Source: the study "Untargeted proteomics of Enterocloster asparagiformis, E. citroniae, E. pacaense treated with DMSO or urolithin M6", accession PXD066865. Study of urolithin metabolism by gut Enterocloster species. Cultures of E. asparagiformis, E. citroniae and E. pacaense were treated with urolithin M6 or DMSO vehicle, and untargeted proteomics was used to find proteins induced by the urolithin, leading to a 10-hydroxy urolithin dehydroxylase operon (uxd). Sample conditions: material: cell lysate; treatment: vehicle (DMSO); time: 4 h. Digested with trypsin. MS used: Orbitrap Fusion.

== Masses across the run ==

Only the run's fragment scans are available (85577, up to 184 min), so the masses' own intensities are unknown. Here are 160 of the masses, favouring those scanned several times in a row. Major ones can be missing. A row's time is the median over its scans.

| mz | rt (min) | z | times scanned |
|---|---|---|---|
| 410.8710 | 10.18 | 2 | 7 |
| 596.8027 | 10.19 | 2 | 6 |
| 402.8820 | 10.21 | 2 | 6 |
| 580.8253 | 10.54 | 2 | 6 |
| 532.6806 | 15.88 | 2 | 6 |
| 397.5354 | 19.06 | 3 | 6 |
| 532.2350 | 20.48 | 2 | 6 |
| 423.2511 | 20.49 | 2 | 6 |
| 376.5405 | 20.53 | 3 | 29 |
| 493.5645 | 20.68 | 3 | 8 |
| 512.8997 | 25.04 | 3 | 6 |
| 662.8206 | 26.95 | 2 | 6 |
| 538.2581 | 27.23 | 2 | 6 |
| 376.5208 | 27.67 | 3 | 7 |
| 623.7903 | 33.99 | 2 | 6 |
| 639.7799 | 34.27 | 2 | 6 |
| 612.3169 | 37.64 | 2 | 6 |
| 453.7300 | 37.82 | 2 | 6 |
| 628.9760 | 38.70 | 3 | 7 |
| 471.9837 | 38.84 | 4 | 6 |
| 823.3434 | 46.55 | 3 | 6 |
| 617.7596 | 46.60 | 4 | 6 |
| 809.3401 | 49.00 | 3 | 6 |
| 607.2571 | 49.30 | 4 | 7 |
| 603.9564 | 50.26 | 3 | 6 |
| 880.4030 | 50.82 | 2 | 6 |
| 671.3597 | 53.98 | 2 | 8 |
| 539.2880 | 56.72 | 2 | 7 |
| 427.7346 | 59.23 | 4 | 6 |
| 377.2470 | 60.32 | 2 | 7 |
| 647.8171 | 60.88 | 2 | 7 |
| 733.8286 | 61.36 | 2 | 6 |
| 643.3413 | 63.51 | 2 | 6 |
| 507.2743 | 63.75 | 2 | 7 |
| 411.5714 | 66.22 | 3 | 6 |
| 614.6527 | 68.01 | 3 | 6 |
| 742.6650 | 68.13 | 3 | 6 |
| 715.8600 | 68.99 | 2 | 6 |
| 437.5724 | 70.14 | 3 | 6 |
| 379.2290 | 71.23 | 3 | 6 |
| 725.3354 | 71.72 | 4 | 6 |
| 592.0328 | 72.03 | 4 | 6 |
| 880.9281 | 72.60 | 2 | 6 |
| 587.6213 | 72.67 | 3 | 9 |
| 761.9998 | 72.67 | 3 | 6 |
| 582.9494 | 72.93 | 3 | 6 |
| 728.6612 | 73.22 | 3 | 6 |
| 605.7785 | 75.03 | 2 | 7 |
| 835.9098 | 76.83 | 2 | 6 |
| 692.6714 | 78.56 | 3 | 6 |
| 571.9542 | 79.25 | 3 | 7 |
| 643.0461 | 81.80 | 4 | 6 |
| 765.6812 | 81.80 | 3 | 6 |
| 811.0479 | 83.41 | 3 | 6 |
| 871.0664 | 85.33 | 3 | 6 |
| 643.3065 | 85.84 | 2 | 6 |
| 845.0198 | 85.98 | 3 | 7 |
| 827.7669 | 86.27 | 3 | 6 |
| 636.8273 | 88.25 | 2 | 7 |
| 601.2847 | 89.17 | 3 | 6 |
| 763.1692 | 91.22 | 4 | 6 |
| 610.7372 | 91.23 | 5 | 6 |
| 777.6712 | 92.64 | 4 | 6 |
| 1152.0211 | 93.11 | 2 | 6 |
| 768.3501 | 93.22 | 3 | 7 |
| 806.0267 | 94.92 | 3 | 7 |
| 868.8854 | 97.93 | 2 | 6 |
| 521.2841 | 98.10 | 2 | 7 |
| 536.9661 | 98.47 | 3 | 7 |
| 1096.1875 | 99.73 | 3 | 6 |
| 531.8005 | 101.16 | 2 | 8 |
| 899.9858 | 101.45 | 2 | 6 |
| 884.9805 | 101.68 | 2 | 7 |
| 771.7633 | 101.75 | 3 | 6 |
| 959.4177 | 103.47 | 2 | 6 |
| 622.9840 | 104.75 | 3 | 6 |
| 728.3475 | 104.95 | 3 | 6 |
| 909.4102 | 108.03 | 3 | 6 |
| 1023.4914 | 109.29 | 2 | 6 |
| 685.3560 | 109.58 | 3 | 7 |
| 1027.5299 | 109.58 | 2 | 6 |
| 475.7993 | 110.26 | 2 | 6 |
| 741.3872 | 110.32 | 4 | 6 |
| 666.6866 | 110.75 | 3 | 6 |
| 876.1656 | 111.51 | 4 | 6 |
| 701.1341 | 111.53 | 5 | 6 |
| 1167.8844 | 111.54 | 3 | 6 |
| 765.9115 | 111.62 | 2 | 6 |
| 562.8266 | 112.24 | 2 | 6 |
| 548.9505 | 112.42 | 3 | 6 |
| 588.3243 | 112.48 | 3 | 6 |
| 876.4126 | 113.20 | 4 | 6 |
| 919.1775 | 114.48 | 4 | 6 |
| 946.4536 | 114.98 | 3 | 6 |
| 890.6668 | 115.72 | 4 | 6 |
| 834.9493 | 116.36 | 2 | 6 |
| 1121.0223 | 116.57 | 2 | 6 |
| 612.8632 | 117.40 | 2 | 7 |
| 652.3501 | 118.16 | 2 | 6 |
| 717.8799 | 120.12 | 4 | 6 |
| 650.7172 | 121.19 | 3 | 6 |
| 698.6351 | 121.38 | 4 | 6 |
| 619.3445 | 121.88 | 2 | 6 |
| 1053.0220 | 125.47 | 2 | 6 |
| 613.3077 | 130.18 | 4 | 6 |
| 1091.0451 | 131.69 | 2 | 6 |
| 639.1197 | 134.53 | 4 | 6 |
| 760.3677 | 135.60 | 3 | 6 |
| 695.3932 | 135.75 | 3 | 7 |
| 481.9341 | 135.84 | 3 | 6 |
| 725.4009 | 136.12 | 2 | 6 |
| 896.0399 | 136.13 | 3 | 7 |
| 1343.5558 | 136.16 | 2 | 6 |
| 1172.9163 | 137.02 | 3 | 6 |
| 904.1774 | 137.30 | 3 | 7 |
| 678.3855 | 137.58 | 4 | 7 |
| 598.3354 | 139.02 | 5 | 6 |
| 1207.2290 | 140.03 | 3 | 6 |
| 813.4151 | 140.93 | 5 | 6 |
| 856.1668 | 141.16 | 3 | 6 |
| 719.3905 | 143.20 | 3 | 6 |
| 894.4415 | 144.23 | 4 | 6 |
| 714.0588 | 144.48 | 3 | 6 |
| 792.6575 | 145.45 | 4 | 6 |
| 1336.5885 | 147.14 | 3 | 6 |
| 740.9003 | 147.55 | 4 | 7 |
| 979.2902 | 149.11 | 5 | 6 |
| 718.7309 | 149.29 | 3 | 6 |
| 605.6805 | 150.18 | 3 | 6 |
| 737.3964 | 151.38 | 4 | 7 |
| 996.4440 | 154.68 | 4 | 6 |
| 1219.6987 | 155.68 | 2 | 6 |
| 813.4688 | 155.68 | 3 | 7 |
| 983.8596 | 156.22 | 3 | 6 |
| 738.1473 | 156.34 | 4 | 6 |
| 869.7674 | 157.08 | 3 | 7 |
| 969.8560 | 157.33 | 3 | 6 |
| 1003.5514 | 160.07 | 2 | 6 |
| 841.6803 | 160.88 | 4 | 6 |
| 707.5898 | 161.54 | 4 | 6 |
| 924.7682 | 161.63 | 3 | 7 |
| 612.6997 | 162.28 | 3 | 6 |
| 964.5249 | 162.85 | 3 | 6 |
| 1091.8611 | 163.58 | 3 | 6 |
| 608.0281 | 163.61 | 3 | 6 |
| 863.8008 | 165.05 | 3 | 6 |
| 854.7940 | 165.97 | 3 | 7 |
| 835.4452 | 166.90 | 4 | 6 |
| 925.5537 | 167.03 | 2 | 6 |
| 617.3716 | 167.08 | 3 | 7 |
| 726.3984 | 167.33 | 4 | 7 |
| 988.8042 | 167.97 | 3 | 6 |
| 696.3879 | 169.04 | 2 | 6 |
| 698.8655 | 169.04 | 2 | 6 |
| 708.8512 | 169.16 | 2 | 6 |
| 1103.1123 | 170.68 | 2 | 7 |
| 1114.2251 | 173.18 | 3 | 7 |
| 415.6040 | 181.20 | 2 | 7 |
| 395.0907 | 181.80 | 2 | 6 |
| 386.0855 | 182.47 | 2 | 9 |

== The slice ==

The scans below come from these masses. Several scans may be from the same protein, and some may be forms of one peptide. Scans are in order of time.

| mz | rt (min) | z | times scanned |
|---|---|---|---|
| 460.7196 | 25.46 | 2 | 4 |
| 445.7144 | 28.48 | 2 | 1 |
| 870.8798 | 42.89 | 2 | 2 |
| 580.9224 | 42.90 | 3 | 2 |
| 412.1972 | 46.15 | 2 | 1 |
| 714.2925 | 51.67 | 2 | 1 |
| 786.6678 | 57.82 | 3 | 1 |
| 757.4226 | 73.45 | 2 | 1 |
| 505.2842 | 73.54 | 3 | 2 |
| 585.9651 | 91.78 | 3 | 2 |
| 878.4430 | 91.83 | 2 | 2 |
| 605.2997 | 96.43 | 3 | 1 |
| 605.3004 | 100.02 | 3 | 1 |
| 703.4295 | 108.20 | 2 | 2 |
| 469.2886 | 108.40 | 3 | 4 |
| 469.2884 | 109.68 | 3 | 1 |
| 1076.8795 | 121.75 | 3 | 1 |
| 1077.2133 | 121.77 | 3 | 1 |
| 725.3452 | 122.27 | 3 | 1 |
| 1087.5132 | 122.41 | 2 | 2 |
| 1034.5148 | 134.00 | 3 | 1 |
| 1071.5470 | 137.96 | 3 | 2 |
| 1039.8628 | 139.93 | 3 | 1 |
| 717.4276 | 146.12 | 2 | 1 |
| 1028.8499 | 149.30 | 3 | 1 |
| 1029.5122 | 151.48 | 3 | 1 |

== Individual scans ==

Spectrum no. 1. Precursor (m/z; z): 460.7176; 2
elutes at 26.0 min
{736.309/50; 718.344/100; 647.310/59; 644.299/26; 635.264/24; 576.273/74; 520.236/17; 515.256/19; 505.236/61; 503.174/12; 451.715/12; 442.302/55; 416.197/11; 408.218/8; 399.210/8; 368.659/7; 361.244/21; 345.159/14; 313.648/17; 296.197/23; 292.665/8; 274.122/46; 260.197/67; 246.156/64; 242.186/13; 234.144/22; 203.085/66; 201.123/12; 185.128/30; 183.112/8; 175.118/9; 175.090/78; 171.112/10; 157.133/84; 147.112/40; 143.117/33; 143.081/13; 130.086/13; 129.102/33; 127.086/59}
Peptide matches:
1. AMAAAGSDAR | very strong
Protein: UPF0597 protein ABID13_002835 (ABID13_002835, A0A3E2VS49, Enterocloster citroniae)
Ion assignments:
143.081 AA internal
175.090 a2
175.118 y1
203.085 b2
246.156 y2
274.122 b3
345.159 b4
416.197 b5
451.715 p-H2O²⁺
505.236 y5
576.273 y6
647.310 y7
718.344 y8

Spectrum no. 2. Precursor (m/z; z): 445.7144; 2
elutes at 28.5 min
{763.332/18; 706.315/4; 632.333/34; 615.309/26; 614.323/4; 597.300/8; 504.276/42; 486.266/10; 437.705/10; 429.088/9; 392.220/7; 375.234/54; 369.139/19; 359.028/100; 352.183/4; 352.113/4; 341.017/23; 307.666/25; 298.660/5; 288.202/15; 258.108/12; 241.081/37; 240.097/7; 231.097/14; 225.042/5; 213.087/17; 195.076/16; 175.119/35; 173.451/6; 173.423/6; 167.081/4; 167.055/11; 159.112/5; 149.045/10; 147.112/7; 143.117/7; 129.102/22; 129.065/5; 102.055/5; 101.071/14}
Peptide matches:
1. EEQESIR | strong
Protein: UPF0597 protein ABID13_002835 (ABID13_002835, A0A3E2VS49, Enterocloster citroniae)
Ion assignments:
101.071 immonium Q
102.055 a1
175.119 y1
231.097 a2
240.097 EQ-H2O internal
241.081 b2-H2O
258.108 EQ internal
288.202 y2
307.666 y5-H2O²⁺
369.139 b3-H2O
375.234 y3
486.266 y4-H2O
504.276 y4
614.323 y5-H2O
615.309 y5-NH3
632.333 y5

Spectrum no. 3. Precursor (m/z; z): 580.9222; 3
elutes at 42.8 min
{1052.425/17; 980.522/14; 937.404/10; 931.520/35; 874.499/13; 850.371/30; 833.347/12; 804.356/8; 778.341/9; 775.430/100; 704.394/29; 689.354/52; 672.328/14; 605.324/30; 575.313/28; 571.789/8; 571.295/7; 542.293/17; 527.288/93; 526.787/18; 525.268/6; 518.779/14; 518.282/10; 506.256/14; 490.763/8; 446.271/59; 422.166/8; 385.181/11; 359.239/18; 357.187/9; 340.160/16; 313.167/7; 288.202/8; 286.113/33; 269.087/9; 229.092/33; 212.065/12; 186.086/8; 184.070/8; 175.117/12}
Peptide matches:
1. ANKEVM[+15.9949]DSC[+58.0055]NESALR | strong
Protein: UPF0597 protein ABID13_002835 (ABID13_002835, A0A3E2VS49, Enterocloster citroniae)
Ion assignments:
175.117 y1
186.086 b2
288.202 y2
359.239 y3
446.271 y4
525.268 b5-NH3
542.293 b5
575.313 y5
672.328 y6-NH3
689.354 y6
778.341 y13²⁺
804.356 b7
833.347 y7-NH3
850.371 y7
937.404 y8
1052.425 y9

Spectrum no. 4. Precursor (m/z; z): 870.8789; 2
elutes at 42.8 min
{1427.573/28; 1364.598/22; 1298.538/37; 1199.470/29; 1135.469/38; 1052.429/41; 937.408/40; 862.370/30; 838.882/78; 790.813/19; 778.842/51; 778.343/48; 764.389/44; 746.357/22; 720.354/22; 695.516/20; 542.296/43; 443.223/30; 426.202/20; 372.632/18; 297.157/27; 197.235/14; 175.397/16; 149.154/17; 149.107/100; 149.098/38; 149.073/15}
Same neutral mass as scan 3, in a different charge state and at about the same time. Recurring here: that scan's b5, y8, y9 and y13²⁺.
Peptide matches:
1. ANKEVM[+15.9949]DSC[+58.0055]NESALR | strong
Protein: UPF0597 protein ABID13_002835 (ABID13_002835, A0A3E2VS49, Enterocloster citroniae)
Ion assignments:
297.157 b3-NH3
426.202 b4-NH3
443.223 b4
542.296 b5
778.343 y13²⁺
778.842 y13²⁺ 13C
838.882 p-CH4SO²⁺
862.370 p-NH3²⁺
937.408 y8
1052.429 y9
1135.469 y10-CH4SO
1199.470 y10
1298.538 y11
1427.573 y12

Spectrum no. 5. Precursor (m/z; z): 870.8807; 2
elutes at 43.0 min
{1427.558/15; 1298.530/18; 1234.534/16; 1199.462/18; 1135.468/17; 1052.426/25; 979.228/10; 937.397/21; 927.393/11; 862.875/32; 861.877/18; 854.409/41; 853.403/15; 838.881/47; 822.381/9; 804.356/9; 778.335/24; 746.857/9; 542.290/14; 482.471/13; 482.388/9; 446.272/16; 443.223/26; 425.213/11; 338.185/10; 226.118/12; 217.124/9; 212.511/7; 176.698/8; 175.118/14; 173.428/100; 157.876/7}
Same neutral mass as scan 3, at another charge and at about the same time. The peaks in common include that scan's b5, b7, y1, y4, y8, y9 and y13²⁺.
Peptide matches:
1. ANKEVM[+15.9949]DSC[+58.0055]NESALR | strong
Protein: UPF0597 protein ABID13_002835 (ABID13_002835, A0A3E2VS49, Enterocloster citroniae)
Ion assignments:
175.118 y1
425.213 b4-H2O
443.223 b4
446.272 y4
542.290 b5
778.335 y13²⁺
804.356 b7
838.881 p-CH4SO²⁺
861.877 p-H2O²⁺
937.397 y8
1052.426 y9
1135.468 y10-CH4SO
1199.462 y10
1234.534 y11-CH4SO
1298.530 y11
1427.558 y12

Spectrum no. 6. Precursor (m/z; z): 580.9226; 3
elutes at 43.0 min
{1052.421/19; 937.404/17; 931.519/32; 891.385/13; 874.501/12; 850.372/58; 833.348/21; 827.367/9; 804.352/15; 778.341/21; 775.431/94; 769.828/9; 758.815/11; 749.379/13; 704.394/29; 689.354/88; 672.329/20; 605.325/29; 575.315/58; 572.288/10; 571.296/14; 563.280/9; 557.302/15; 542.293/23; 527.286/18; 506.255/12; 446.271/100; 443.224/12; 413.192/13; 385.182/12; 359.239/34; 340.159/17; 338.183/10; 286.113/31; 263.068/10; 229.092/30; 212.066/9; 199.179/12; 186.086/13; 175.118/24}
Same neutral mass as scan 5, in a different charge state and at about the same time. The peaks in common include scan 5's b4, b5, b7, y1, y4, y8 and y13²⁺.
Peptide matches:
1. ANKEVM[+15.9949]DSC[+58.0055]NESALR | strong
Protein: UPF0597 protein ABID13_002835 (ABID13_002835, A0A3E2VS49, Enterocloster citroniae)
Ion assignments:
175.118 y1
186.086 b2
263.068 M[+15.9949]D internal
359.239 y3
443.224 b4
446.271 y4
542.293 b5
557.302 y5-H2O
575.315 y5
672.329 y6-NH3
689.354 y6
769.828 y13-NH3²⁺
778.341 y13²⁺
804.352 b7
833.348 y7-NH3
850.372 y7
891.385 b8
937.404 y8

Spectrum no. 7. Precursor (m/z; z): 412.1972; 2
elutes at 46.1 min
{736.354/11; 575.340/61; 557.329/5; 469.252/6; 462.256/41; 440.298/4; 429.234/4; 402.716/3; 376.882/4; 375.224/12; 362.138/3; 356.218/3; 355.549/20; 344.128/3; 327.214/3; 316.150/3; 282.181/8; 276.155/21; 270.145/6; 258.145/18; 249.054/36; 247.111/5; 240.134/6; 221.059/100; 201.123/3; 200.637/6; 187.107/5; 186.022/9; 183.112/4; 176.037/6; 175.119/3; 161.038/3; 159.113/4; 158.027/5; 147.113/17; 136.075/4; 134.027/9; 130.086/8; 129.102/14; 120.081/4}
Peptide matches:
1. SC[+58.0055]LSVEK | strong
Protein: UPF0597 protein ABID13_002835 (ABID13_002835, A0A3E2VS49, Enterocloster citroniae)
Ion assignments:
129.102 y1-H2O
130.086 y1-NH3
147.113 y1
159.113 SV-CO internal
183.112 LS-H2O internal
187.107 SV internal
201.123 LS internal
221.059 a2
249.054 b2
258.145 y2-H2O
276.155 y2
316.150 SVE internal
344.128 b3-H2O
362.138 b3
375.224 y3
429.234 LSVE internal
462.256 y4
557.329 y5-H2O
575.340 y5
736.354 y6

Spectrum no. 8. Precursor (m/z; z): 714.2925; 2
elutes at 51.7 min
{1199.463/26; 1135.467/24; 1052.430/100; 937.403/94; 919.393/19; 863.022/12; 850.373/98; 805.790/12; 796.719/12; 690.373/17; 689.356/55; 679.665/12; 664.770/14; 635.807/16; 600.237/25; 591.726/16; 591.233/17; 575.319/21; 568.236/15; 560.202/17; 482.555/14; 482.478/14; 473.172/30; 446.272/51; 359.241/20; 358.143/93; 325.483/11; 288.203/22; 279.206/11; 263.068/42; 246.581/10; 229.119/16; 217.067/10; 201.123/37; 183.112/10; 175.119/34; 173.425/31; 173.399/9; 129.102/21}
Compared with scan 4, this peptide measures about 313.17 Da lighter. Shared peaks include that scan's y8, y9 and y10. Moved by the same mass: scan 4's b5 to 229.119 (b2 here).
Peptide matches:
1. EVM[+15.9949]DSC[+58.0055]NESALR | strong
Protein: UPF0597 protein ABID13_002835 (ABID13_002835, A0A3E2VS49, Enterocloster citroniae)
Ion assignments:
175.119 y1
201.123 a2
229.119 b2
263.068 M[+15.9949]D internal
288.203 y2
358.143 b3-H2O
359.241 y3
446.272 y4
473.172 b4-H2O
560.202 b5-H2O
568.236 y10-CH4SO²⁺
575.319 y5
591.233 y10-H2O²⁺
591.726 y10-NH3²⁺
600.237 y10²⁺
689.356 y6
850.373 y7
919.393 y8-H2O
937.403 y8
1052.430 y9
1135.467 y10-CH4SO
1199.463 y10

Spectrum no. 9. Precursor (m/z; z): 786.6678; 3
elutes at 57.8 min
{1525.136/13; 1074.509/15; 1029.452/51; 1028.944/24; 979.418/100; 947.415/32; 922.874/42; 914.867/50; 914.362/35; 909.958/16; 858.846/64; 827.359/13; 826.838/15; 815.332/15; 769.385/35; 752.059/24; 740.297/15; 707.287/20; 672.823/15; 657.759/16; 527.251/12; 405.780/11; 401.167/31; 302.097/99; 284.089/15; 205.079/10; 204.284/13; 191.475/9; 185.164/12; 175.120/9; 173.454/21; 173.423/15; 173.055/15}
Peptide matches:
1. DGEVLQSSEVKDDSESDM[Oxidation]TDR | very strong
Protein: UPF0597 protein ABID13_002835 (ABID13_002835, A0A3E2VS49, Enterocloster citroniae)
Ion assignments:
173.055 b2
175.120 y1
284.089 b3-H2O
302.097 b3
401.167 b4
657.759 y11²⁺
707.287 y12²⁺
740.297 y6
815.332 y14²⁺
858.846 y15²⁺
914.362 y16-NH3²⁺
914.867 y16-NH3²⁺ 13C
922.874 y16²⁺
947.415 y17-CH4SO²⁺
979.418 y17²⁺
1028.944 y18²⁺
1029.452 y18²⁺ 13C

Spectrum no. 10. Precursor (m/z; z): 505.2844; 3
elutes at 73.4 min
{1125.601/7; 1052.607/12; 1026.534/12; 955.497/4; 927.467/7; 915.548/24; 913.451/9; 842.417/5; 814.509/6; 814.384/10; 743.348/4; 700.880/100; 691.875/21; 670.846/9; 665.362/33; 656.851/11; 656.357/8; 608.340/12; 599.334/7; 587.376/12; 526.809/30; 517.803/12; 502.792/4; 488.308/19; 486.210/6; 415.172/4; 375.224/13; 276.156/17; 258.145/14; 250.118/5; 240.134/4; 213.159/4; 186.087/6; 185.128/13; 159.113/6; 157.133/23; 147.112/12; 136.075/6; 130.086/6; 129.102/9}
Peptide matches:
1. IANYHTNIVLVEK | very strong
Protein: UPF0597 protein ABID13_002835 (ABID13_002835, A0A3E2VS49, Enterocloster citroniae)
Ion assignments:
129.102 y1-H2O
130.086 y1-NH3
136.075 immonium Y
147.112 y1
157.133 a2
185.128 b2
186.087 AN internal
213.159 IV internal
258.145 y2-H2O
276.156 y2
375.224 y3
415.172 NYH internal
486.210 ANYH internal
488.308 y4
517.803 y9-H2O²⁺
526.809 y9²⁺
587.376 y5
599.334 y10-H2O²⁺
608.340 y10²⁺
656.357 y11-H2O²⁺
656.851 y11-NH3²⁺
665.362 y11²⁺
691.875 y12-H2O²⁺
700.880 y12²⁺
814.384 b7
814.509 y7
915.548 y8
927.467 b8
1026.534 b9
1052.607 y9

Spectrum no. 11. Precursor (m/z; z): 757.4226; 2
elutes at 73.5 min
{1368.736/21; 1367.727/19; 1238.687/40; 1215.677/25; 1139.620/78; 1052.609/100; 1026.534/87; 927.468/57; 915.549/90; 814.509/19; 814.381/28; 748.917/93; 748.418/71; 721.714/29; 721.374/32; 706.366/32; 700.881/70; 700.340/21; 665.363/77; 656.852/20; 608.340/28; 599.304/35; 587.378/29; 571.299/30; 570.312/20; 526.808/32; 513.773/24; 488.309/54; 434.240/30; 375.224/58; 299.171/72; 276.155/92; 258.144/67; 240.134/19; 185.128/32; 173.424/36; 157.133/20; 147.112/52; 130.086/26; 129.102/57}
Same neutral mass as scan 10, at another charge and at about the same time. Recurring here: that scan's y5, y7, y8, y9, y9²⁺, y10²⁺, y11²⁺ and y12²⁺.
Peptide matches:
1. IANYHTNIVLVEK | very strong
Protein: UPF0597 protein ABID13_002835 (ABID13_002835, A0A3E2VS49, Enterocloster citroniae)
Ion assignments:
129.102 y1-H2O
130.086 y1-NH3
147.112 y1
157.133 a2
185.128 b2
258.144 y2-H2O
276.155 y2
299.171 b3
375.224 y3
488.309 y4
513.773 b9²⁺
526.808 y9²⁺
570.312 b10²⁺
587.378 y5
608.340 y10²⁺
656.852 y11-NH3²⁺
665.363 y11²⁺
700.340 b6
700.881 y12²⁺
748.418 p-H2O²⁺
748.917 p-NH3²⁺
814.381 b7
814.509 y7
915.549 y8
927.468 b8
1026.534 b9
1052.609 y9
1139.620 b10
1215.677 y10
1238.687 b11
1367.727 b12
1368.736 b12 13C

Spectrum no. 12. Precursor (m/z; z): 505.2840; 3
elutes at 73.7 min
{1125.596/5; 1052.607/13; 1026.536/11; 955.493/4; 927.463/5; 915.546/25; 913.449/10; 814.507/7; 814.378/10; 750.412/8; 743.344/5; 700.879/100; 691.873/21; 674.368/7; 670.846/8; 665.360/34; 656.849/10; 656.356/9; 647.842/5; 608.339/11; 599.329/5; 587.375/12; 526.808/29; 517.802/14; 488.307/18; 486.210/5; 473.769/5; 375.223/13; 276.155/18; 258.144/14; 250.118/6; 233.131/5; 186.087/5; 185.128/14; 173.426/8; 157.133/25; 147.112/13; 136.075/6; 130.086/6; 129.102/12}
Same neutral mass as scan 11, in a different charge state and at about the same time. Shared peaks include scan 11's y5, y7, y8, y9, y9²⁺, y10²⁺, y11²⁺ and y12²⁺.
Peptide matches:
1. IANYHTNIVLVEK | very strong
Protein: UPF0597 protein ABID13_002835 (ABID13_002835, A0A3E2VS49, Enterocloster citroniae)
Ion assignments:
129.102 y1-H2O
130.086 y1-NH3
136.075 immonium Y
147.112 y1
157.133 a2
185.128 b2
186.087 AN internal
258.144 y2-H2O
276.155 y2
375.223 y3
486.210 ANYH internal
488.307 y4
517.802 y9-H2O²⁺
526.808 y9²⁺
587.375 y5
599.329 y10-H2O²⁺
608.339 y10²⁺
656.356 y11-H2O²⁺
656.849 y11-NH3²⁺
665.360 y11²⁺
691.873 y12-H2O²⁺
700.879 y12²⁺
814.378 b7
814.507 y7
915.546 y8
927.463 b8
1026.536 b9
1052.607 y9

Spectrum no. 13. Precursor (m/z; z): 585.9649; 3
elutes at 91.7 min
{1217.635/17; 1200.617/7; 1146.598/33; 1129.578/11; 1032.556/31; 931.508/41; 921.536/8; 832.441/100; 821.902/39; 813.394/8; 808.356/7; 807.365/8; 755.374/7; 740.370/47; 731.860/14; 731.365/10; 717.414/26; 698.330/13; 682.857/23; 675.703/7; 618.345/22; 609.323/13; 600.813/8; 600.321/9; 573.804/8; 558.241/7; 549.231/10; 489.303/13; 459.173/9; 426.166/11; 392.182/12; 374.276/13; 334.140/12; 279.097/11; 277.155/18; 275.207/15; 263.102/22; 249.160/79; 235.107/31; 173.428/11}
Peptide matches:
1. IYDFANTVDVEDVKK | very strong
Protein: UPF0597 protein ABID13_002835 (ABID13_002835, A0A3E2VS49, Enterocloster citroniae)
Ion assignments:
235.107 DF-CO internal
249.160 a2
263.102 DF internal
275.207 y2
277.155 b2
279.097 YD internal
334.140 DFA internal
374.276 y3
392.182 b3
426.166 YDF internal
459.173 DVED internal
489.303 y4
573.804 y10²⁺
600.321 y11-H2O²⁺
600.813 y11-NH3²⁺
609.323 y11²⁺
618.345 y5
682.857 y12²⁺
717.414 y6
731.365 y13-H2O²⁺
731.860 y13-NH3²⁺
740.370 y13²⁺
807.365 b7-H2O
808.356 b7-NH3
813.394 y14-NH3²⁺
821.902 y14²⁺
832.441 y7
931.508 y8
1032.556 y9
1129.578 y10-NH3
1146.598 y10
1200.617 y11-NH3
1217.635 y11

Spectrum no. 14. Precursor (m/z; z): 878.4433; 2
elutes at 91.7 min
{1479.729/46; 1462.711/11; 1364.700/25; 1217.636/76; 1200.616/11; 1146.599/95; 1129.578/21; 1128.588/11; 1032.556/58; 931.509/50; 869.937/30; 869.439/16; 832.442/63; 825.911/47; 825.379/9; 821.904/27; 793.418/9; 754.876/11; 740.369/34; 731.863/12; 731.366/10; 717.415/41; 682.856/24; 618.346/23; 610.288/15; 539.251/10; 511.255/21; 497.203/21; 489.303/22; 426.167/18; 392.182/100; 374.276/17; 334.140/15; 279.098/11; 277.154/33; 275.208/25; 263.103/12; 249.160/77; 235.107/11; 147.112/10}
Same neutral mass as scan 13, in a different charge state and at about the same time. Shared peaks include that scan's y7, y8, y9, y10, y11, y12²⁺, y13²⁺ and y14²⁺.
Peptide matches:
1. IYDFANTVDVEDVKK | very strong
Protein: UPF0597 protein ABID13_002835 (ABID13_002835, A0A3E2VS49, Enterocloster citroniae)
Ion assignments:
147.112 y1
235.107 DF-CO internal
249.160 a2
263.103 DF internal
275.208 y2
277.154 b2
279.098 YD internal
334.140 DFA internal
374.276 y3
392.182 b3
426.167 YDF internal
489.303 y4
497.203 YDFA internal
511.255 a4
539.251 b4
610.288 b5
618.346 y5
682.856 y12²⁺
717.415 y6
731.366 y13-H2O²⁺
731.863 y13-NH3²⁺
740.369 y13²⁺
821.904 y14²⁺
825.379 b7
832.442 y7
869.439 p-H2O²⁺
869.937 p-NH3²⁺
931.509 y8
1032.556 y9
1128.588 y10-H2O
1129.578 y10-NH3
1146.599 y10
1200.616 y11-NH3
1217.636 y11
1364.700 y12
1462.711 y13-NH3
1479.729 y13

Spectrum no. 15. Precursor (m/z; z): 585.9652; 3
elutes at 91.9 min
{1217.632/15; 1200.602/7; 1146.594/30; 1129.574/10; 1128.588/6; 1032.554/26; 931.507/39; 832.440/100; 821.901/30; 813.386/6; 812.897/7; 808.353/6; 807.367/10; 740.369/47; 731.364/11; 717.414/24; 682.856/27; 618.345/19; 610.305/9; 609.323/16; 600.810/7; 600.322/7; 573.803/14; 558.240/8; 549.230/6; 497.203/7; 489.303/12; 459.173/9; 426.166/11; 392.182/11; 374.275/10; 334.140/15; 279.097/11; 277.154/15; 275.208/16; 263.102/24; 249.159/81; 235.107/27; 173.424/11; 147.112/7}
The same precursor as scan 13 and at about the same time. Shared peaks include scan 13's y9, y10, y10²⁺, y11, y11²⁺, y12²⁺, y13²⁺ and y14²⁺.
Peptide matches:
1. IYDFANTVDVEDVKK | very strong
Protein: UPF0597 protein ABID13_002835 (ABID13_002835, A0A3E2VS49, Enterocloster citroniae)
Ion assignments:
147.112 y1
235.107 DF-CO internal
249.159 a2
263.102 DF internal
275.208 y2
277.154 b2
279.097 YD internal
334.140 DFA internal
374.275 y3
392.182 b3
426.166 YDF internal
459.173 DVED internal
489.303 y4
497.203 YDFA internal
573.803 y10²⁺
600.322 y11-H2O²⁺
600.810 y11-NH3²⁺
609.323 y11²⁺
618.345 y5
682.856 y12²⁺
717.414 y6
731.364 y13-H2O²⁺
740.369 y13²⁺
807.367 b7-H2O
808.353 b7-NH3
812.897 y14-H2O²⁺
813.386 y14-NH3²⁺
821.901 y14²⁺
832.440 y7
931.507 y8
1032.554 y9
1128.588 y10-H2O
1129.574 y10-NH3
1146.594 y10
1200.602 y11-NH3
1217.632 y11

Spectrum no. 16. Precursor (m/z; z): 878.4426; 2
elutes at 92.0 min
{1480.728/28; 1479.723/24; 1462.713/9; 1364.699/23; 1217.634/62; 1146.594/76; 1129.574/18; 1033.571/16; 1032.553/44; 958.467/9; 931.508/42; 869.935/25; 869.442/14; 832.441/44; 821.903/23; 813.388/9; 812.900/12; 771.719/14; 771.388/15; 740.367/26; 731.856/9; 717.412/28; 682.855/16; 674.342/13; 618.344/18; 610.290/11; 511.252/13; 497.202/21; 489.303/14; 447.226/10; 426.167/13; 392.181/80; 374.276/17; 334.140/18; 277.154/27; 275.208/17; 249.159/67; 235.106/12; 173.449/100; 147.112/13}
Same precursor as scan 14 and at about the same time. The peaks in common include scan 14's y9, y10, y11, y12, y12²⁺, y13, y13²⁺ and y14²⁺.
Peptide matches:
1. IYDFANTVDVEDVKK | very strong
Protein: UPF0597 protein ABID13_002835 (ABID13_002835, A0A3E2VS49, Enterocloster citroniae)
Ion assignments:
147.112 y1
249.159 a2
275.208 y2
277.154 b2
334.140 DFA internal
374.276 y3
392.181 b3
426.167 YDF internal
489.303 y4
497.202 YDFA internal
610.290 b5
618.344 y5
674.342 y12-NH3²⁺
682.855 y12²⁺
717.412 y6
731.856 y13-NH3²⁺
740.367 y13²⁺
812.900 y14-H2O²⁺
813.388 y14-NH3²⁺
821.903 y14²⁺
832.441 y7
869.442 p-H2O²⁺
869.935 p-NH3²⁺
931.508 y8
1032.553 y9
1129.574 y10-NH3
1146.594 y10
1217.634 y11
1364.699 y12
1462.713 y13-NH3
1479.723 y13
1480.728 y13 13C

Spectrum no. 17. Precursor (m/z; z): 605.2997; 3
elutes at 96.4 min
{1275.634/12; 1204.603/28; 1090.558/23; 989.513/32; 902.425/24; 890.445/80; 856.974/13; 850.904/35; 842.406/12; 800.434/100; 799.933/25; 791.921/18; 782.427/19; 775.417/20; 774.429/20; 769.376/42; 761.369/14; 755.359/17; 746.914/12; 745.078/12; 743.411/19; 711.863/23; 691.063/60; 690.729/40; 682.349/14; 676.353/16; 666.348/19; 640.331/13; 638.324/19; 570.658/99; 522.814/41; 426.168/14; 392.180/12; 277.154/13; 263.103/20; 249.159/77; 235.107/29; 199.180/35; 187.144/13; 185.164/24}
Relative to scan 15, this peptide measures about 58.00 Da heavier. Recurring here: that scan's b2 and b3. Moved by the same mass: scan 15's y5 to 676.353, y6 to 775.417, y7 to 890.445, y8 to 989.513, y9 to 1090.558.
Peptide matches:
1. IYDFANTVDVEDVK[Carboxymethyl]K | moderate
2. IYDFANTVDVEDVKK[Carboxymethyl] | very weak
The doubt is over which residue is modified.
Protein: UPF0597 protein ABID13_002835 (ABID13_002835, A0A3E2VS49, Enterocloster citroniae), if the peptide is right
Ion assignments (first sequence):
249.159 a2
277.154 b2
392.180 b3
426.168 YDF internal
638.324 y11²⁺
676.353 y5
711.863 y12²⁺
769.376 y13²⁺
775.417 y6
850.904 y14²⁺
890.445 y7
989.513 y8
1090.558 y9
1204.603 y10
1275.634 y11

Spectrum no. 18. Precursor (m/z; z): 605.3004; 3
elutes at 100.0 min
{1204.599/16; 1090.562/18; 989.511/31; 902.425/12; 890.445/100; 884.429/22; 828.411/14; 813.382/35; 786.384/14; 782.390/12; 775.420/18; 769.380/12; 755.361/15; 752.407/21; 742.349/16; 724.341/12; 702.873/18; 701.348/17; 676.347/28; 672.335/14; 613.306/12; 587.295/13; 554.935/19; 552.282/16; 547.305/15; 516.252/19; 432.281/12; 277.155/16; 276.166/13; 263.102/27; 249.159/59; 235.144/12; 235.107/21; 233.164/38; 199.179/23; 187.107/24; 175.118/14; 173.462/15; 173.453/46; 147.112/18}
Against scan 15, the neutral mass is about 58.01 Da heavier. Recurring here: that scan's b2 and y1. Shifted by that mass: that scan's y3 to 432.281, y4 to 547.305, y5 to 676.347, y6 to 775.420, y7 to 890.445.
Peptide matches:
1. IYDFANTVDVEDVK[Carboxymethyl]K | moderate
Protein: UPF0597 protein ABID13_002835 (ABID13_002835, A0A3E2VS49, Enterocloster citroniae), if the peptide is right
Ion assignments:
147.112 y1
235.107 DF-CO internal
249.159 a2
263.102 DF internal
277.155 b2
432.281 y3
547.305 y4
676.347 y5
724.341 b6
769.380 y13²⁺
775.420 y6
890.445 y7
989.511 y8
1090.562 y9
1204.599 y10

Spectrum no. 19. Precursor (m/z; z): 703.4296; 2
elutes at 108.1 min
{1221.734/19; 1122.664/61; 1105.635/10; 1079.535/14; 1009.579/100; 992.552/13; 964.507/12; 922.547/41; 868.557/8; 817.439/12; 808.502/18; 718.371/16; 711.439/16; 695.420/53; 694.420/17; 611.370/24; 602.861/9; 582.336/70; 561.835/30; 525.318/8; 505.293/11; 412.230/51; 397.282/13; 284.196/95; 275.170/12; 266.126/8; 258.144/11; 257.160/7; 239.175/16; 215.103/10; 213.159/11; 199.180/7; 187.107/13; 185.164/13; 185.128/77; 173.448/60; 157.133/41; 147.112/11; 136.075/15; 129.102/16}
Peptide matches:
1. ALVLSNLLGIHQK | very strong
Protein: UPF0597 protein ABID13_002835 (ABID13_002835, A0A3E2VS49, Enterocloster citroniae)
Ion assignments:
129.102 y1-H2O
147.112 y1
157.133 a2
185.128 b2
185.164 LV-CO internal
213.159 LV internal
257.160 y2-H2O
258.144 y2-NH3
266.126 HQ internal
275.170 y2
284.196 b3
397.282 b4
412.230 y3
505.293 y9²⁺
525.318 y4
561.835 y10²⁺
582.336 y5
602.861 y11-NH3²⁺
611.370 y11²⁺
694.420 p-H2O²⁺
695.420 y6
711.439 b7
808.502 y7
922.547 y8
992.552 y9-NH3
1009.579 y9
1105.635 y10-NH3
1122.664 y10
1221.734 y11

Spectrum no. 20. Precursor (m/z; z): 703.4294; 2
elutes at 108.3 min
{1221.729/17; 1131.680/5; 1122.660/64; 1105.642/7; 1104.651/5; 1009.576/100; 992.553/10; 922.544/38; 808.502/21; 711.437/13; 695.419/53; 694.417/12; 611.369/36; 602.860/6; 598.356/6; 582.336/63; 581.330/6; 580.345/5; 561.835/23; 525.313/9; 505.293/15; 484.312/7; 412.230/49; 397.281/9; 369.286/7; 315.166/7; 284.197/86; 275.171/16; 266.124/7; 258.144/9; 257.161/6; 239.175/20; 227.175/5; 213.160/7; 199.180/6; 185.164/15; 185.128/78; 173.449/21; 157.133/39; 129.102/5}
Same precursor as scan 19 and at about the same time. The peaks in common include scan 19's y7, y8, y9, y9²⁺, y10, y10²⁺, y11 and y11²⁺.
Peptide matches:
1. ALVLSNLLGIHQK | very strong
Protein: UPF0597 protein ABID13_002835 (ABID13_002835, A0A3E2VS49, Enterocloster citroniae)
Ion assignments:
129.102 y1-H2O
157.133 a2
185.128 b2
185.164 LV-CO internal
199.180 LL-CO internal
213.160 LV internal
227.175 LL internal
257.161 y2-H2O
258.144 y2-NH3
266.124 HQ internal
275.171 y2
284.197 b3
315.166 LSN internal
369.286 a4
397.281 b4
412.230 y3
484.312 b5
505.293 y9²⁺
525.313 y4
561.835 y10²⁺
580.345 b6-H2O
581.330 b6-NH3
582.336 y5
598.356 b6
602.860 y11-NH3²⁺
611.369 y11²⁺
694.417 p-H2O²⁺
695.419 y6
711.437 b7
808.502 y7
922.544 y8
992.553 y9-NH3
1009.576 y9
1104.651 y10-H2O
1105.642 y10-NH3
1122.660 y10
1131.680 b11
1221.729 y11

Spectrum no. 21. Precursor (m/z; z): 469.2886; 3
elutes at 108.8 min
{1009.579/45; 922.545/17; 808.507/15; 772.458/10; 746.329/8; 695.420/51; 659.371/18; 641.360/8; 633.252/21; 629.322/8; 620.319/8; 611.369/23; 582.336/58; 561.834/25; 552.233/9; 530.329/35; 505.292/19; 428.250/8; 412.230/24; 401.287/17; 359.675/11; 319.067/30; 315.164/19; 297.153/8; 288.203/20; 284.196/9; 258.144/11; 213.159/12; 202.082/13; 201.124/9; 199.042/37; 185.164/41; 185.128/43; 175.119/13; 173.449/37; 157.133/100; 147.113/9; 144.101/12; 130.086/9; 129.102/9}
Same neutral mass as scan 20, at another charge and at about the same time. Recurring here: scan 20's y5, y6, y7, y8, y9, y9²⁺, y10²⁺ and y11²⁺.
Peptide matches:
1. ALVLSNLLGIHQK | very strong
Protein: UPF0597 protein ABID13_002835 (ABID13_002835, A0A3E2VS49, Enterocloster citroniae)
Ion assignments:
129.102 y1-H2O
130.086 y1-NH3
147.113 y1
157.133 a2
185.128 b2
185.164 LV-CO internal
201.124 LS internal
202.082 SN internal
213.159 LV internal
258.144 y2-NH3
284.196 b3
297.153 LSN-H2O internal
315.164 LSN internal
412.230 y3
428.250 LSNL internal
505.292 y9²⁺
561.834 y10²⁺
582.336 y5
611.369 y11²⁺
695.420 y6
808.507 y7
922.545 y8
1009.579 y9

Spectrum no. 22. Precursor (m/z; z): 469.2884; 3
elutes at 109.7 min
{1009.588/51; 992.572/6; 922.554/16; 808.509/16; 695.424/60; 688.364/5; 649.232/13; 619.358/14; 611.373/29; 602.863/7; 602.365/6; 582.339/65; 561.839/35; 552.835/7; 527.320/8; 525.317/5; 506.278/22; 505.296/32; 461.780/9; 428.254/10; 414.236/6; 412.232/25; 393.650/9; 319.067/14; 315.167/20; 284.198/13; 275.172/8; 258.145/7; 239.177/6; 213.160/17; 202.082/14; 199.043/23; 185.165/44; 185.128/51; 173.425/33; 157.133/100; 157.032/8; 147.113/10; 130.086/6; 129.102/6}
The same precursor as scan 21. Recurring here: scan 21's y5, y6, y7, y8, y9, y9²⁺, y10²⁺ and y11²⁺.
Peptide matches:
1. ALVLSNLLGIHQK | very strong
Protein: UPF0597 protein ABID13_002835 (ABID13_002835, A0A3E2VS49, Enterocloster citroniae)
Ion assignments:
129.102 y1-H2O
130.086 y1-NH3
147.113 y1
157.133 a2
185.128 b2
185.165 LV-CO internal
202.082 SN internal
213.160 LV internal
258.145 y2-NH3
275.172 y2
284.198 b3
315.167 LSN internal
412.232 y3
414.236 VLSN internal
428.254 LSNL internal
461.780 y8²⁺
505.296 y9²⁺
525.317 y4
552.835 y10-H2O²⁺
561.839 y10²⁺
582.339 y5
602.365 y11-H2O²⁺
602.863 y11-NH3²⁺
611.373 y11²⁺
695.424 y6
808.509 y7
922.554 y8
1009.588 y9

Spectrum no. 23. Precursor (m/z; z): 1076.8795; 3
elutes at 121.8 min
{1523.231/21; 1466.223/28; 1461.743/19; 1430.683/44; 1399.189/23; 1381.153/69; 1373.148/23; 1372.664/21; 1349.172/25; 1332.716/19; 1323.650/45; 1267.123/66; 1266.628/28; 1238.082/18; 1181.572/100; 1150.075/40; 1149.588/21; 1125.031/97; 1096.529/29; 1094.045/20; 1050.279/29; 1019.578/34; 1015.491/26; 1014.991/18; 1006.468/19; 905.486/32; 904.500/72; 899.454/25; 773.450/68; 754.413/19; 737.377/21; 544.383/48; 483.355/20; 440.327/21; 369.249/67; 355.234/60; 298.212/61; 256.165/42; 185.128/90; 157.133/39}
Peptide matches:
1. IALAVDNGILGYEM[Oxidation]YQEGQQFVGGDGIVKK | very strong
Protein: UPF0597 protein ABID13_002835 (ABID13_002835, A0A3E2VS49, Enterocloster citroniae)
Ion assignments:
157.133 a2
185.128 b2
256.165 ALA internal
298.212 b3
355.234 ALAV internal
369.249 b4
544.383 y5
737.377 b8-NH3
754.413 b8
773.450 y8
1006.468 y18-NH3²⁺
1014.991 y18²⁺
1015.491 y18²⁺ 13C
1019.578 y10
1096.529 y19²⁺
1125.031 y20²⁺
1181.572 y21²⁺
1266.628 y23²⁺
1267.123 y23²⁺ 13C
1323.650 y24²⁺
1332.716 y13
1372.664 y25-NH3²⁺
1381.153 y25²⁺
1430.683 y26²⁺
1461.743 y14
1466.223 y27²⁺

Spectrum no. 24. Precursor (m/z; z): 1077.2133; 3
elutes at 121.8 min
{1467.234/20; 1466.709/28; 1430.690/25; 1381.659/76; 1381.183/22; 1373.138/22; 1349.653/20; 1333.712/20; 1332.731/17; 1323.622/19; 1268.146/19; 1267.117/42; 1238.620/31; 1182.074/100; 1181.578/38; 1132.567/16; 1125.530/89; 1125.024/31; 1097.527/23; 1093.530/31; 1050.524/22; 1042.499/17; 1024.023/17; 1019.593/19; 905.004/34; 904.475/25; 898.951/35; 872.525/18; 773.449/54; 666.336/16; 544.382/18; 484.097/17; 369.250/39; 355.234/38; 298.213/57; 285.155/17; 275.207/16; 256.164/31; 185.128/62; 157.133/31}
Peptide matches:
1. IALAVDNGILGYEM[Oxidation]YQEGQQFVGGDGIVKK isolated at M+1 | weak
2. IALAVDNGILGYEM[Oxidation]YQEGQQ[Deamidated]FVGGDGIVKK | very weak
3. IALAVDNGILGYEM[Oxidation]YQEGQ[Deamidated]QFVGGDGIVKK | very weak
4. IALAVDNGILGYEM[Oxidation]YQ[Deamidated]EGQQFVGGDGIVKK | very weak
Either deamidation, or the instrument picked a heavier isotope.
Protein: UPF0597 protein ABID13_002835 (ABID13_002835, A0A3E2VS49, Enterocloster citroniae)
Ion assignments (first sequence):
157.133 a2
185.128 b2
256.164 ALA internal
275.207 y2
285.155 NGI internal
298.213 b3
355.234 ALAV internal
369.250 b4
544.382 y5
773.449 y8
872.525 y9
1019.593 y10
1125.024 y20²⁺
1125.530 y20²⁺ 13C
1181.578 y21²⁺
1182.074 y21²⁺ 13C
1323.622 y24²⁺
1332.731 y13
1381.183 y25²⁺
1430.690 y26²⁺

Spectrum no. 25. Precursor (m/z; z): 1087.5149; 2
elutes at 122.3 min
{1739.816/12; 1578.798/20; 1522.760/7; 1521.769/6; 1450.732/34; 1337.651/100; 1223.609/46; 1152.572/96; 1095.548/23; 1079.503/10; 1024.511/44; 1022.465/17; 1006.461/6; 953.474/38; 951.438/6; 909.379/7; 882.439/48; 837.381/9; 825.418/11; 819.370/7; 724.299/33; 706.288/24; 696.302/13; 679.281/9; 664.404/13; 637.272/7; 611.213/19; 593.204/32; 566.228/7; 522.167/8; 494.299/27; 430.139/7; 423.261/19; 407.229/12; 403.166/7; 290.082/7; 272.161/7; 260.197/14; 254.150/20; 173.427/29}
Peptide matches:
1. LSAYC[+58.0055]GAINAGAAAGC[+58.0055]GIAYLK | strong
Protein: UPF0597 protein ABID13_002835 (ABID13_002835, A0A3E2VS49, Enterocloster citroniae)
Ion assignments:
254.150 b3-H2O
260.197 y2
272.161 b3
290.082 C[+58.0055]GA internal
403.166 C[+58.0055]GAI internal
423.261 y3
494.299 y4
664.404 y6
696.302 a7
706.288 b7-H2O
724.299 b7
819.370 b8-H2O
825.418 y7
837.381 b8
882.439 y8
953.474 y9
1022.465 b10
1024.511 y10
1095.548 y11
1152.572 y12
1223.609 y13
1337.651 y14
1450.732 y15
1521.769 y16
1522.760 y16 13C
1578.798 y17
1739.816 y18

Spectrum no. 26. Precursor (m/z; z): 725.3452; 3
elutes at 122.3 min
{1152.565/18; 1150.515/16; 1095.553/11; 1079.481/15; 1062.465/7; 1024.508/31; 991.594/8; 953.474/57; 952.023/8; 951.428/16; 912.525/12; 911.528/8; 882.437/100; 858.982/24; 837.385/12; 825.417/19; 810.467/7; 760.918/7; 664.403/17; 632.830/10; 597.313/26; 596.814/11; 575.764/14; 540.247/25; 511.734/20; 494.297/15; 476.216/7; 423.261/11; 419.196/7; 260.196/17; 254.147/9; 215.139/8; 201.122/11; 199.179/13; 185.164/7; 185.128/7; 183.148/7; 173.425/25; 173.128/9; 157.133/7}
The same neutral mass as scan 25, at another charge and at about the same time. Shared peaks include that scan's y4, y6, y7, y8, y9, y10, y11 and y12.
Peptide matches:
1. LSAYC[+58.0055]GAINAGAAAGC[+58.0055]GIAYLK | strong
Protein: UPF0597 protein ABID13_002835 (ABID13_002835, A0A3E2VS49, Enterocloster citroniae)
Ion assignments:
157.133 AI-CO internal
173.128 a2
185.128 AI internal
201.122 b2
254.147 b3-H2O
260.196 y2
423.261 y3
494.297 y4
664.403 y6
825.417 y7
837.385 b8
882.437 y8
951.428 b9
953.474 y9
1024.508 y10
1062.465 b11-NH3
1079.481 b11
1095.553 y11
1150.515 b12
1152.565 y12

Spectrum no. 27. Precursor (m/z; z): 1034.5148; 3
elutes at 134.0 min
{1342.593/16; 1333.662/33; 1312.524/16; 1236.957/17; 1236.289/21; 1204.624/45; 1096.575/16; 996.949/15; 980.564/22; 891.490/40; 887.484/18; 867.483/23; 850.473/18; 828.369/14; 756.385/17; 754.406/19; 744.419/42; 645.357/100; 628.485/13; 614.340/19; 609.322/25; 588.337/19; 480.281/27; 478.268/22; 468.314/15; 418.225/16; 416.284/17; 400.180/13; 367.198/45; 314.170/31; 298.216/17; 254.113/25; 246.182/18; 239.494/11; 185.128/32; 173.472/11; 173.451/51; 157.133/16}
Peptide matches:
1. IALAVDNGILGYEM[Oxidation]YQEGQQFVGGDGIVK isolated at M+1 | very strong
Protein: UPF0597 protein ABID13_002835 (ABID13_002835, A0A3E2VS49, Enterocloster citroniae)
Ion assignments:
157.133 a2
185.128 b2
246.182 y2
298.216 b3
314.170 y7-H2O²⁺
400.180 AVDN internal
416.284 y4
468.314 b5
588.337 y6
645.357 y7
744.419 y8
754.406 b8
850.473 b9-NH3
867.483 b9
891.490 y9
980.564 b10
1204.624 y12
1333.662 y13

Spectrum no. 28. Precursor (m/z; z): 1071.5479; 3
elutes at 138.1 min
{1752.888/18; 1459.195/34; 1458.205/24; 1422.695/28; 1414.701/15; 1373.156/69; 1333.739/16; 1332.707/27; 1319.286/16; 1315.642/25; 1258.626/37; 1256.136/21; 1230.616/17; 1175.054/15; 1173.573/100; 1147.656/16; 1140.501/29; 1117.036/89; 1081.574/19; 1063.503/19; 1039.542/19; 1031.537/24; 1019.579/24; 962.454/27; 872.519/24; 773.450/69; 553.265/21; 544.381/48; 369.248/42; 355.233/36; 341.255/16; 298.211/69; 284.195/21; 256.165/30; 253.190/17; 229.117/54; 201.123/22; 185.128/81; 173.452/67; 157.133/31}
Against scan 23, this peptide measures about 15.99 Da lighter. Shared peaks include scan 23's b2, b3, b4, y5, y8 and y10. Shifted by that mass, divided by the ion's charge: that scan's y20²⁺ to 1117.036, y21²⁺ to 1173.573, y23²⁺ to 1258.626, y24²⁺ to 1315.642, y25²⁺ to 1373.156.
Peptide matches:
1. IALAVDNGILGYEMYQEGQQFVGGDGIVKK | very strong
Protein: UPF0597 protein ABID13_002835 (ABID13_002835, A0A3E2VS49, Enterocloster citroniae)
Ion assignments:
157.133 a2
185.128 b2
256.165 ALA internal
284.195 LAV internal
298.211 b3
341.255 a4
355.233 ALAV internal
369.248 b4
544.381 y5
773.450 y8
872.519 y9
1019.579 y10
1117.036 y20²⁺
1147.656 y11
1173.573 y21²⁺
1258.626 y23²⁺
1315.642 y24²⁺
1373.156 y25²⁺
1422.695 y26²⁺
1458.205 y27²⁺
1752.888 y16

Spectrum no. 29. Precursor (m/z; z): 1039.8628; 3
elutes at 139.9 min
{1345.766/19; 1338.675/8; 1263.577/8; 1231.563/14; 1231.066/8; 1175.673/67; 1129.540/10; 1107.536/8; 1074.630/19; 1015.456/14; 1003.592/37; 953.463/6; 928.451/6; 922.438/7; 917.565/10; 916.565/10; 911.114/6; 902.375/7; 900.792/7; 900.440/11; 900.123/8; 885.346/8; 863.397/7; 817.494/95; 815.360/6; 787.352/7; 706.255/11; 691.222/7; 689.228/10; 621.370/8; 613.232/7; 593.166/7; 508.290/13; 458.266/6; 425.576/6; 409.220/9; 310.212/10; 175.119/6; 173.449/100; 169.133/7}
Peptide matches:
1. MNGC[+58.0055]ELPVIINSGSGNQGITASVPVIVYAR | strong
Protein: UPF0597 protein ABID13_002835 (ABID13_002835, A0A3E2VS49, Enterocloster citroniae)
Ion assignments:
175.119 y1
310.212 LPV internal
409.220 y3
508.290 y4
593.166 b5
621.370 y5
689.228 b6-NH3
706.255 b6
817.494 y7
885.346 b8-NH3
902.375 b8
916.565 y8
917.565 y8 13C
1003.592 y9
1015.456 b9
1074.630 y10
1175.673 y11
1345.766 y13

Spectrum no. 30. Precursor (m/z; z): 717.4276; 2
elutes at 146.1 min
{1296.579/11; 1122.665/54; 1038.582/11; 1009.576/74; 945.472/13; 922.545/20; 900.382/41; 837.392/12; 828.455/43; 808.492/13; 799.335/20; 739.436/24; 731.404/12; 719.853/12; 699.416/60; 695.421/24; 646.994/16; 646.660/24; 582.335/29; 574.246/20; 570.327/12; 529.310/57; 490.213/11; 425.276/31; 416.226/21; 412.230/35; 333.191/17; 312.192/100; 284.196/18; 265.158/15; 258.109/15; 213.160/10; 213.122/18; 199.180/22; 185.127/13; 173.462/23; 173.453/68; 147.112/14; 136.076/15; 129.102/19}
Relative to scan 19, the neutral mass is about 28.00 Da heavier. Recurring here: that scan's y1, y3, y5, y6, y7, y8, y9 and y10. Moved by the same mass: that scan's b2 to 213.122, b3 to 312.192, b4 to 425.276, b7 to 739.436.
Peptide matches:
1. [Formyl]-ALVLSNLLGIHQK | moderate
Protein: UPF0597 protein ABID13_002835 (ABID13_002835, A0A3E2VS49, Enterocloster citroniae), if the peptide is right
Ion assignments:
129.102 y1-H2O
147.112 y1
185.127 a2
213.122 b2
213.160 LV internal
284.196 a3
312.192 b3
412.230 y3
425.276 b4
582.335 y5
695.421 y6
739.436 b7
808.492 y7
922.545 y8
1009.576 y9
1122.665 y10

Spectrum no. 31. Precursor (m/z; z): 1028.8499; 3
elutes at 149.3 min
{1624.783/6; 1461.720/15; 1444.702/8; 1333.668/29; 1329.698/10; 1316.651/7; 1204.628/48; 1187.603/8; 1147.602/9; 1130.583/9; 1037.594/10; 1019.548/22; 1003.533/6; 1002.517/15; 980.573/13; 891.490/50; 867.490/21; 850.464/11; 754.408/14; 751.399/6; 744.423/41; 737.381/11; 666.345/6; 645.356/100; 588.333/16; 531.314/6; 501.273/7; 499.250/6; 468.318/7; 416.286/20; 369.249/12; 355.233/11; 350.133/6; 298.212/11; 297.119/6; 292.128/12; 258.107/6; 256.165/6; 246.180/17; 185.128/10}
Relative to scan 28, the neutral mass is about 128.09 Da lighter. Recurring here: that scan's b2, b3 and b4. Shifted by that mass: that scan's y5 to 416.286 (y4 here), y8 to 645.356 (y7 here), y9 to 744.423 (y8 here), y10 to 891.490 (y9 here), y11 to 1019.548 (y10 here).
Peptide matches:
1. IALAVDNGILGYEMYQEGQQFVGGDGIVK | very strong
Protein: UPF0597 protein ABID13_002835 (ABID13_002835, A0A3E2VS49, Enterocloster citroniae)
Ion assignments:
185.128 b2
246.180 y2
256.165 ALA internal
258.107 QE internal
292.128 YQ internal
298.212 b3
350.133 GYE internal
355.233 ALAV internal
369.249 b4
416.286 y4
468.318 b5
501.273 y10-H2O²⁺
531.314 y5
588.333 y6
645.356 y7
737.381 b8-NH3
744.423 y8
754.408 b8
850.464 b9-NH3
867.490 b9
891.490 y9
980.573 b10
1002.517 y10-NH3
1019.548 y10
1037.594 b11
1130.583 y11-NH3
1147.602 y11
1187.603 y12-NH3
1204.628 y12
1316.651 y13-NH3
1329.698 b13
1333.668 y13
1444.702 y14-NH3
1461.720 y14
1624.783 y15

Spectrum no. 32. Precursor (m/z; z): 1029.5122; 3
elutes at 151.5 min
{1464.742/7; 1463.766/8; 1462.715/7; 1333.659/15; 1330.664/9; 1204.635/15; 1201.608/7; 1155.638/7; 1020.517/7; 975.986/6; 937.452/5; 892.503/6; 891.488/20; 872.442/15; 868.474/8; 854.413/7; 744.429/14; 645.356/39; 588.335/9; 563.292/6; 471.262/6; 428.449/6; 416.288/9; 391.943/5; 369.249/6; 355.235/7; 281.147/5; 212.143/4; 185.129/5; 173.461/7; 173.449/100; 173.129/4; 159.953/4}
Peptide matches:
1. IALAVDN[Deamidated]GILGYEMYQEGQQFVGGDGIVK isolated at M+1 | strong
Protein: UPF0597 protein ABID13_002835 (ABID13_002835, A0A3E2VS49, Enterocloster citroniae)
Ion assignments:
185.129 b2
355.235 ALAV internal
369.249 b4
416.288 y4
588.335 y6
645.356 y7
744.429 y8
868.474 b9
891.488 y9
1204.635 y12
1330.664 b13
1333.659 y13

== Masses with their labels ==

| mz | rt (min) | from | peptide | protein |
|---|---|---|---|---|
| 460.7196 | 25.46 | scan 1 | AMAAAGSDAR | UPF0597 protein ABID13_002835 (A0A3E2VS49) |
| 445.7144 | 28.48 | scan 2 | EEQESIR | UPF0597 protein ABID13_002835 (A0A3E2VS49) |
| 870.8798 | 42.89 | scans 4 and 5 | ANKEVM[+15.9949]DSC[+58.0055]NESALR | UPF0597 protein ABID13_002835 (A0A3E2VS49) |
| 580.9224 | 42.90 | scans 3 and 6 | ANKEVM[+15.9949]DSC[+58.0055]NESALR | UPF0597 protein ABID13_002835 (A0A3E2VS49) |
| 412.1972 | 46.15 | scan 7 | SC[+58.0055]LSVEK | UPF0597 protein ABID13_002835 (A0A3E2VS49) |
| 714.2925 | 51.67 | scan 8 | EVM[+15.9949]DSC[+58.0055]NESALR | UPF0597 protein ABID13_002835 (A0A3E2VS49) |
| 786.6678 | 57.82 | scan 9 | DGEVLQSSEVKDDSESDM[Oxidation]TDR | UPF0597 protein ABID13_002835 (A0A3E2VS49) |
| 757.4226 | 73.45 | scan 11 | IANYHTNIVLVEK | UPF0597 protein ABID13_002835 (A0A3E2VS49) |
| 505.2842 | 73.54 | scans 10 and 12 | IANYHTNIVLVEK | UPF0597 protein ABID13_002835 (A0A3E2VS49) |
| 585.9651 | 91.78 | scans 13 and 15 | IYDFANTVDVEDVKK | UPF0597 protein ABID13_002835 (A0A3E2VS49) |
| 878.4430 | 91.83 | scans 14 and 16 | IYDFANTVDVEDVKK | UPF0597 protein ABID13_002835 (A0A3E2VS49) |
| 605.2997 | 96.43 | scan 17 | IYDFANTVDVEDVK[Carboxymethyl]K (uncertain) | UPF0597 protein ABID13_002835 (A0A3E2VS49), if the peptide is right |
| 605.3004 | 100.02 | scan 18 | IYDFANTVDVEDVK[Carboxymethyl]K (uncertain) | UPF0597 protein ABID13_002835 (A0A3E2VS49), if the peptide is right |
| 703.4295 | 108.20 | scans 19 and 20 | ALVLSNLLGIHQK | UPF0597 protein ABID13_002835 (A0A3E2VS49) |
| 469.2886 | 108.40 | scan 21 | ALVLSNLLGIHQK | UPF0597 protein ABID13_002835 (A0A3E2VS49) |
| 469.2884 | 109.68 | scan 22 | ALVLSNLLGIHQK | UPF0597 protein ABID13_002835 (A0A3E2VS49) |
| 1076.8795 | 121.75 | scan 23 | IALAVDNGILGYEM[Oxidation]YQEGQQFVGGDGIVKK | UPF0597 protein ABID13_002835 (A0A3E2VS49) |
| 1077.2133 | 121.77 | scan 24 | IALAVDNGILGYEM[Oxidation]YQEGQQFVGGDGIVKK isolated at M+1 (uncertain) | UPF0597 protein ABID13_002835 (A0A3E2VS49) |
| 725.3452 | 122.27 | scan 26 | LSAYC[+58.0055]GAINAGAAAGC[+58.0055]GIAYLK | UPF0597 protein ABID13_002835 (A0A3E2VS49) |
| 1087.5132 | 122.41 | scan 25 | LSAYC[+58.0055]GAINAGAAAGC[+58.0055]GIAYLK | UPF0597 protein ABID13_002835 (A0A3E2VS49) |
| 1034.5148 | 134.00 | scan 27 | IALAVDNGILGYEM[Oxidation]YQEGQQFVGGDGIVK isolated at M+1 | UPF0597 protein ABID13_002835 (A0A3E2VS49) |
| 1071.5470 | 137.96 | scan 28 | IALAVDNGILGYEMYQEGQQFVGGDGIVKK | UPF0597 protein ABID13_002835 (A0A3E2VS49) |
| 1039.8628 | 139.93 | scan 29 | MNGC[+58.0055]ELPVIINSGSGNQGITASVPVIVYAR | UPF0597 protein ABID13_002835 (A0A3E2VS49) |
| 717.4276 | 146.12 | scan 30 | [Formyl]-ALVLSNLLGIHQK (uncertain) | UPF0597 protein ABID13_002835 (A0A3E2VS49), if the peptide is right |
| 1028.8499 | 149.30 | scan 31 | IALAVDNGILGYEMYQEGQQFVGGDGIVK | UPF0597 protein ABID13_002835 (A0A3E2VS49) |
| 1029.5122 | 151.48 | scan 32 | IALAVDN[Deamidated]GILGYEMYQEGQQFVGGDGIVK isolated at M+1 | UPF0597 protein ABID13_002835 (A0A3E2VS49) |

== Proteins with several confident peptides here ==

- Scans 1, 2, 3, 4, 5, 6, 7, 8, 9, 10, 11, 12, 13, 14, 15, 16, 19, 20, 21, 22, 23, 24, 25, 26, 27, 28, 29, 31 and 32: 13 peptides of UPF0597 protein ABID13_002835 (ABID13_002835, A0A3E2VS49, Enterocloster citroniae). These scans cover residues 101-107, 143-198, 230-244, 249-288, 300-312, 318-339 and 373-402 of its 433 residues. Scans 17, 18 and 30 may belong here too.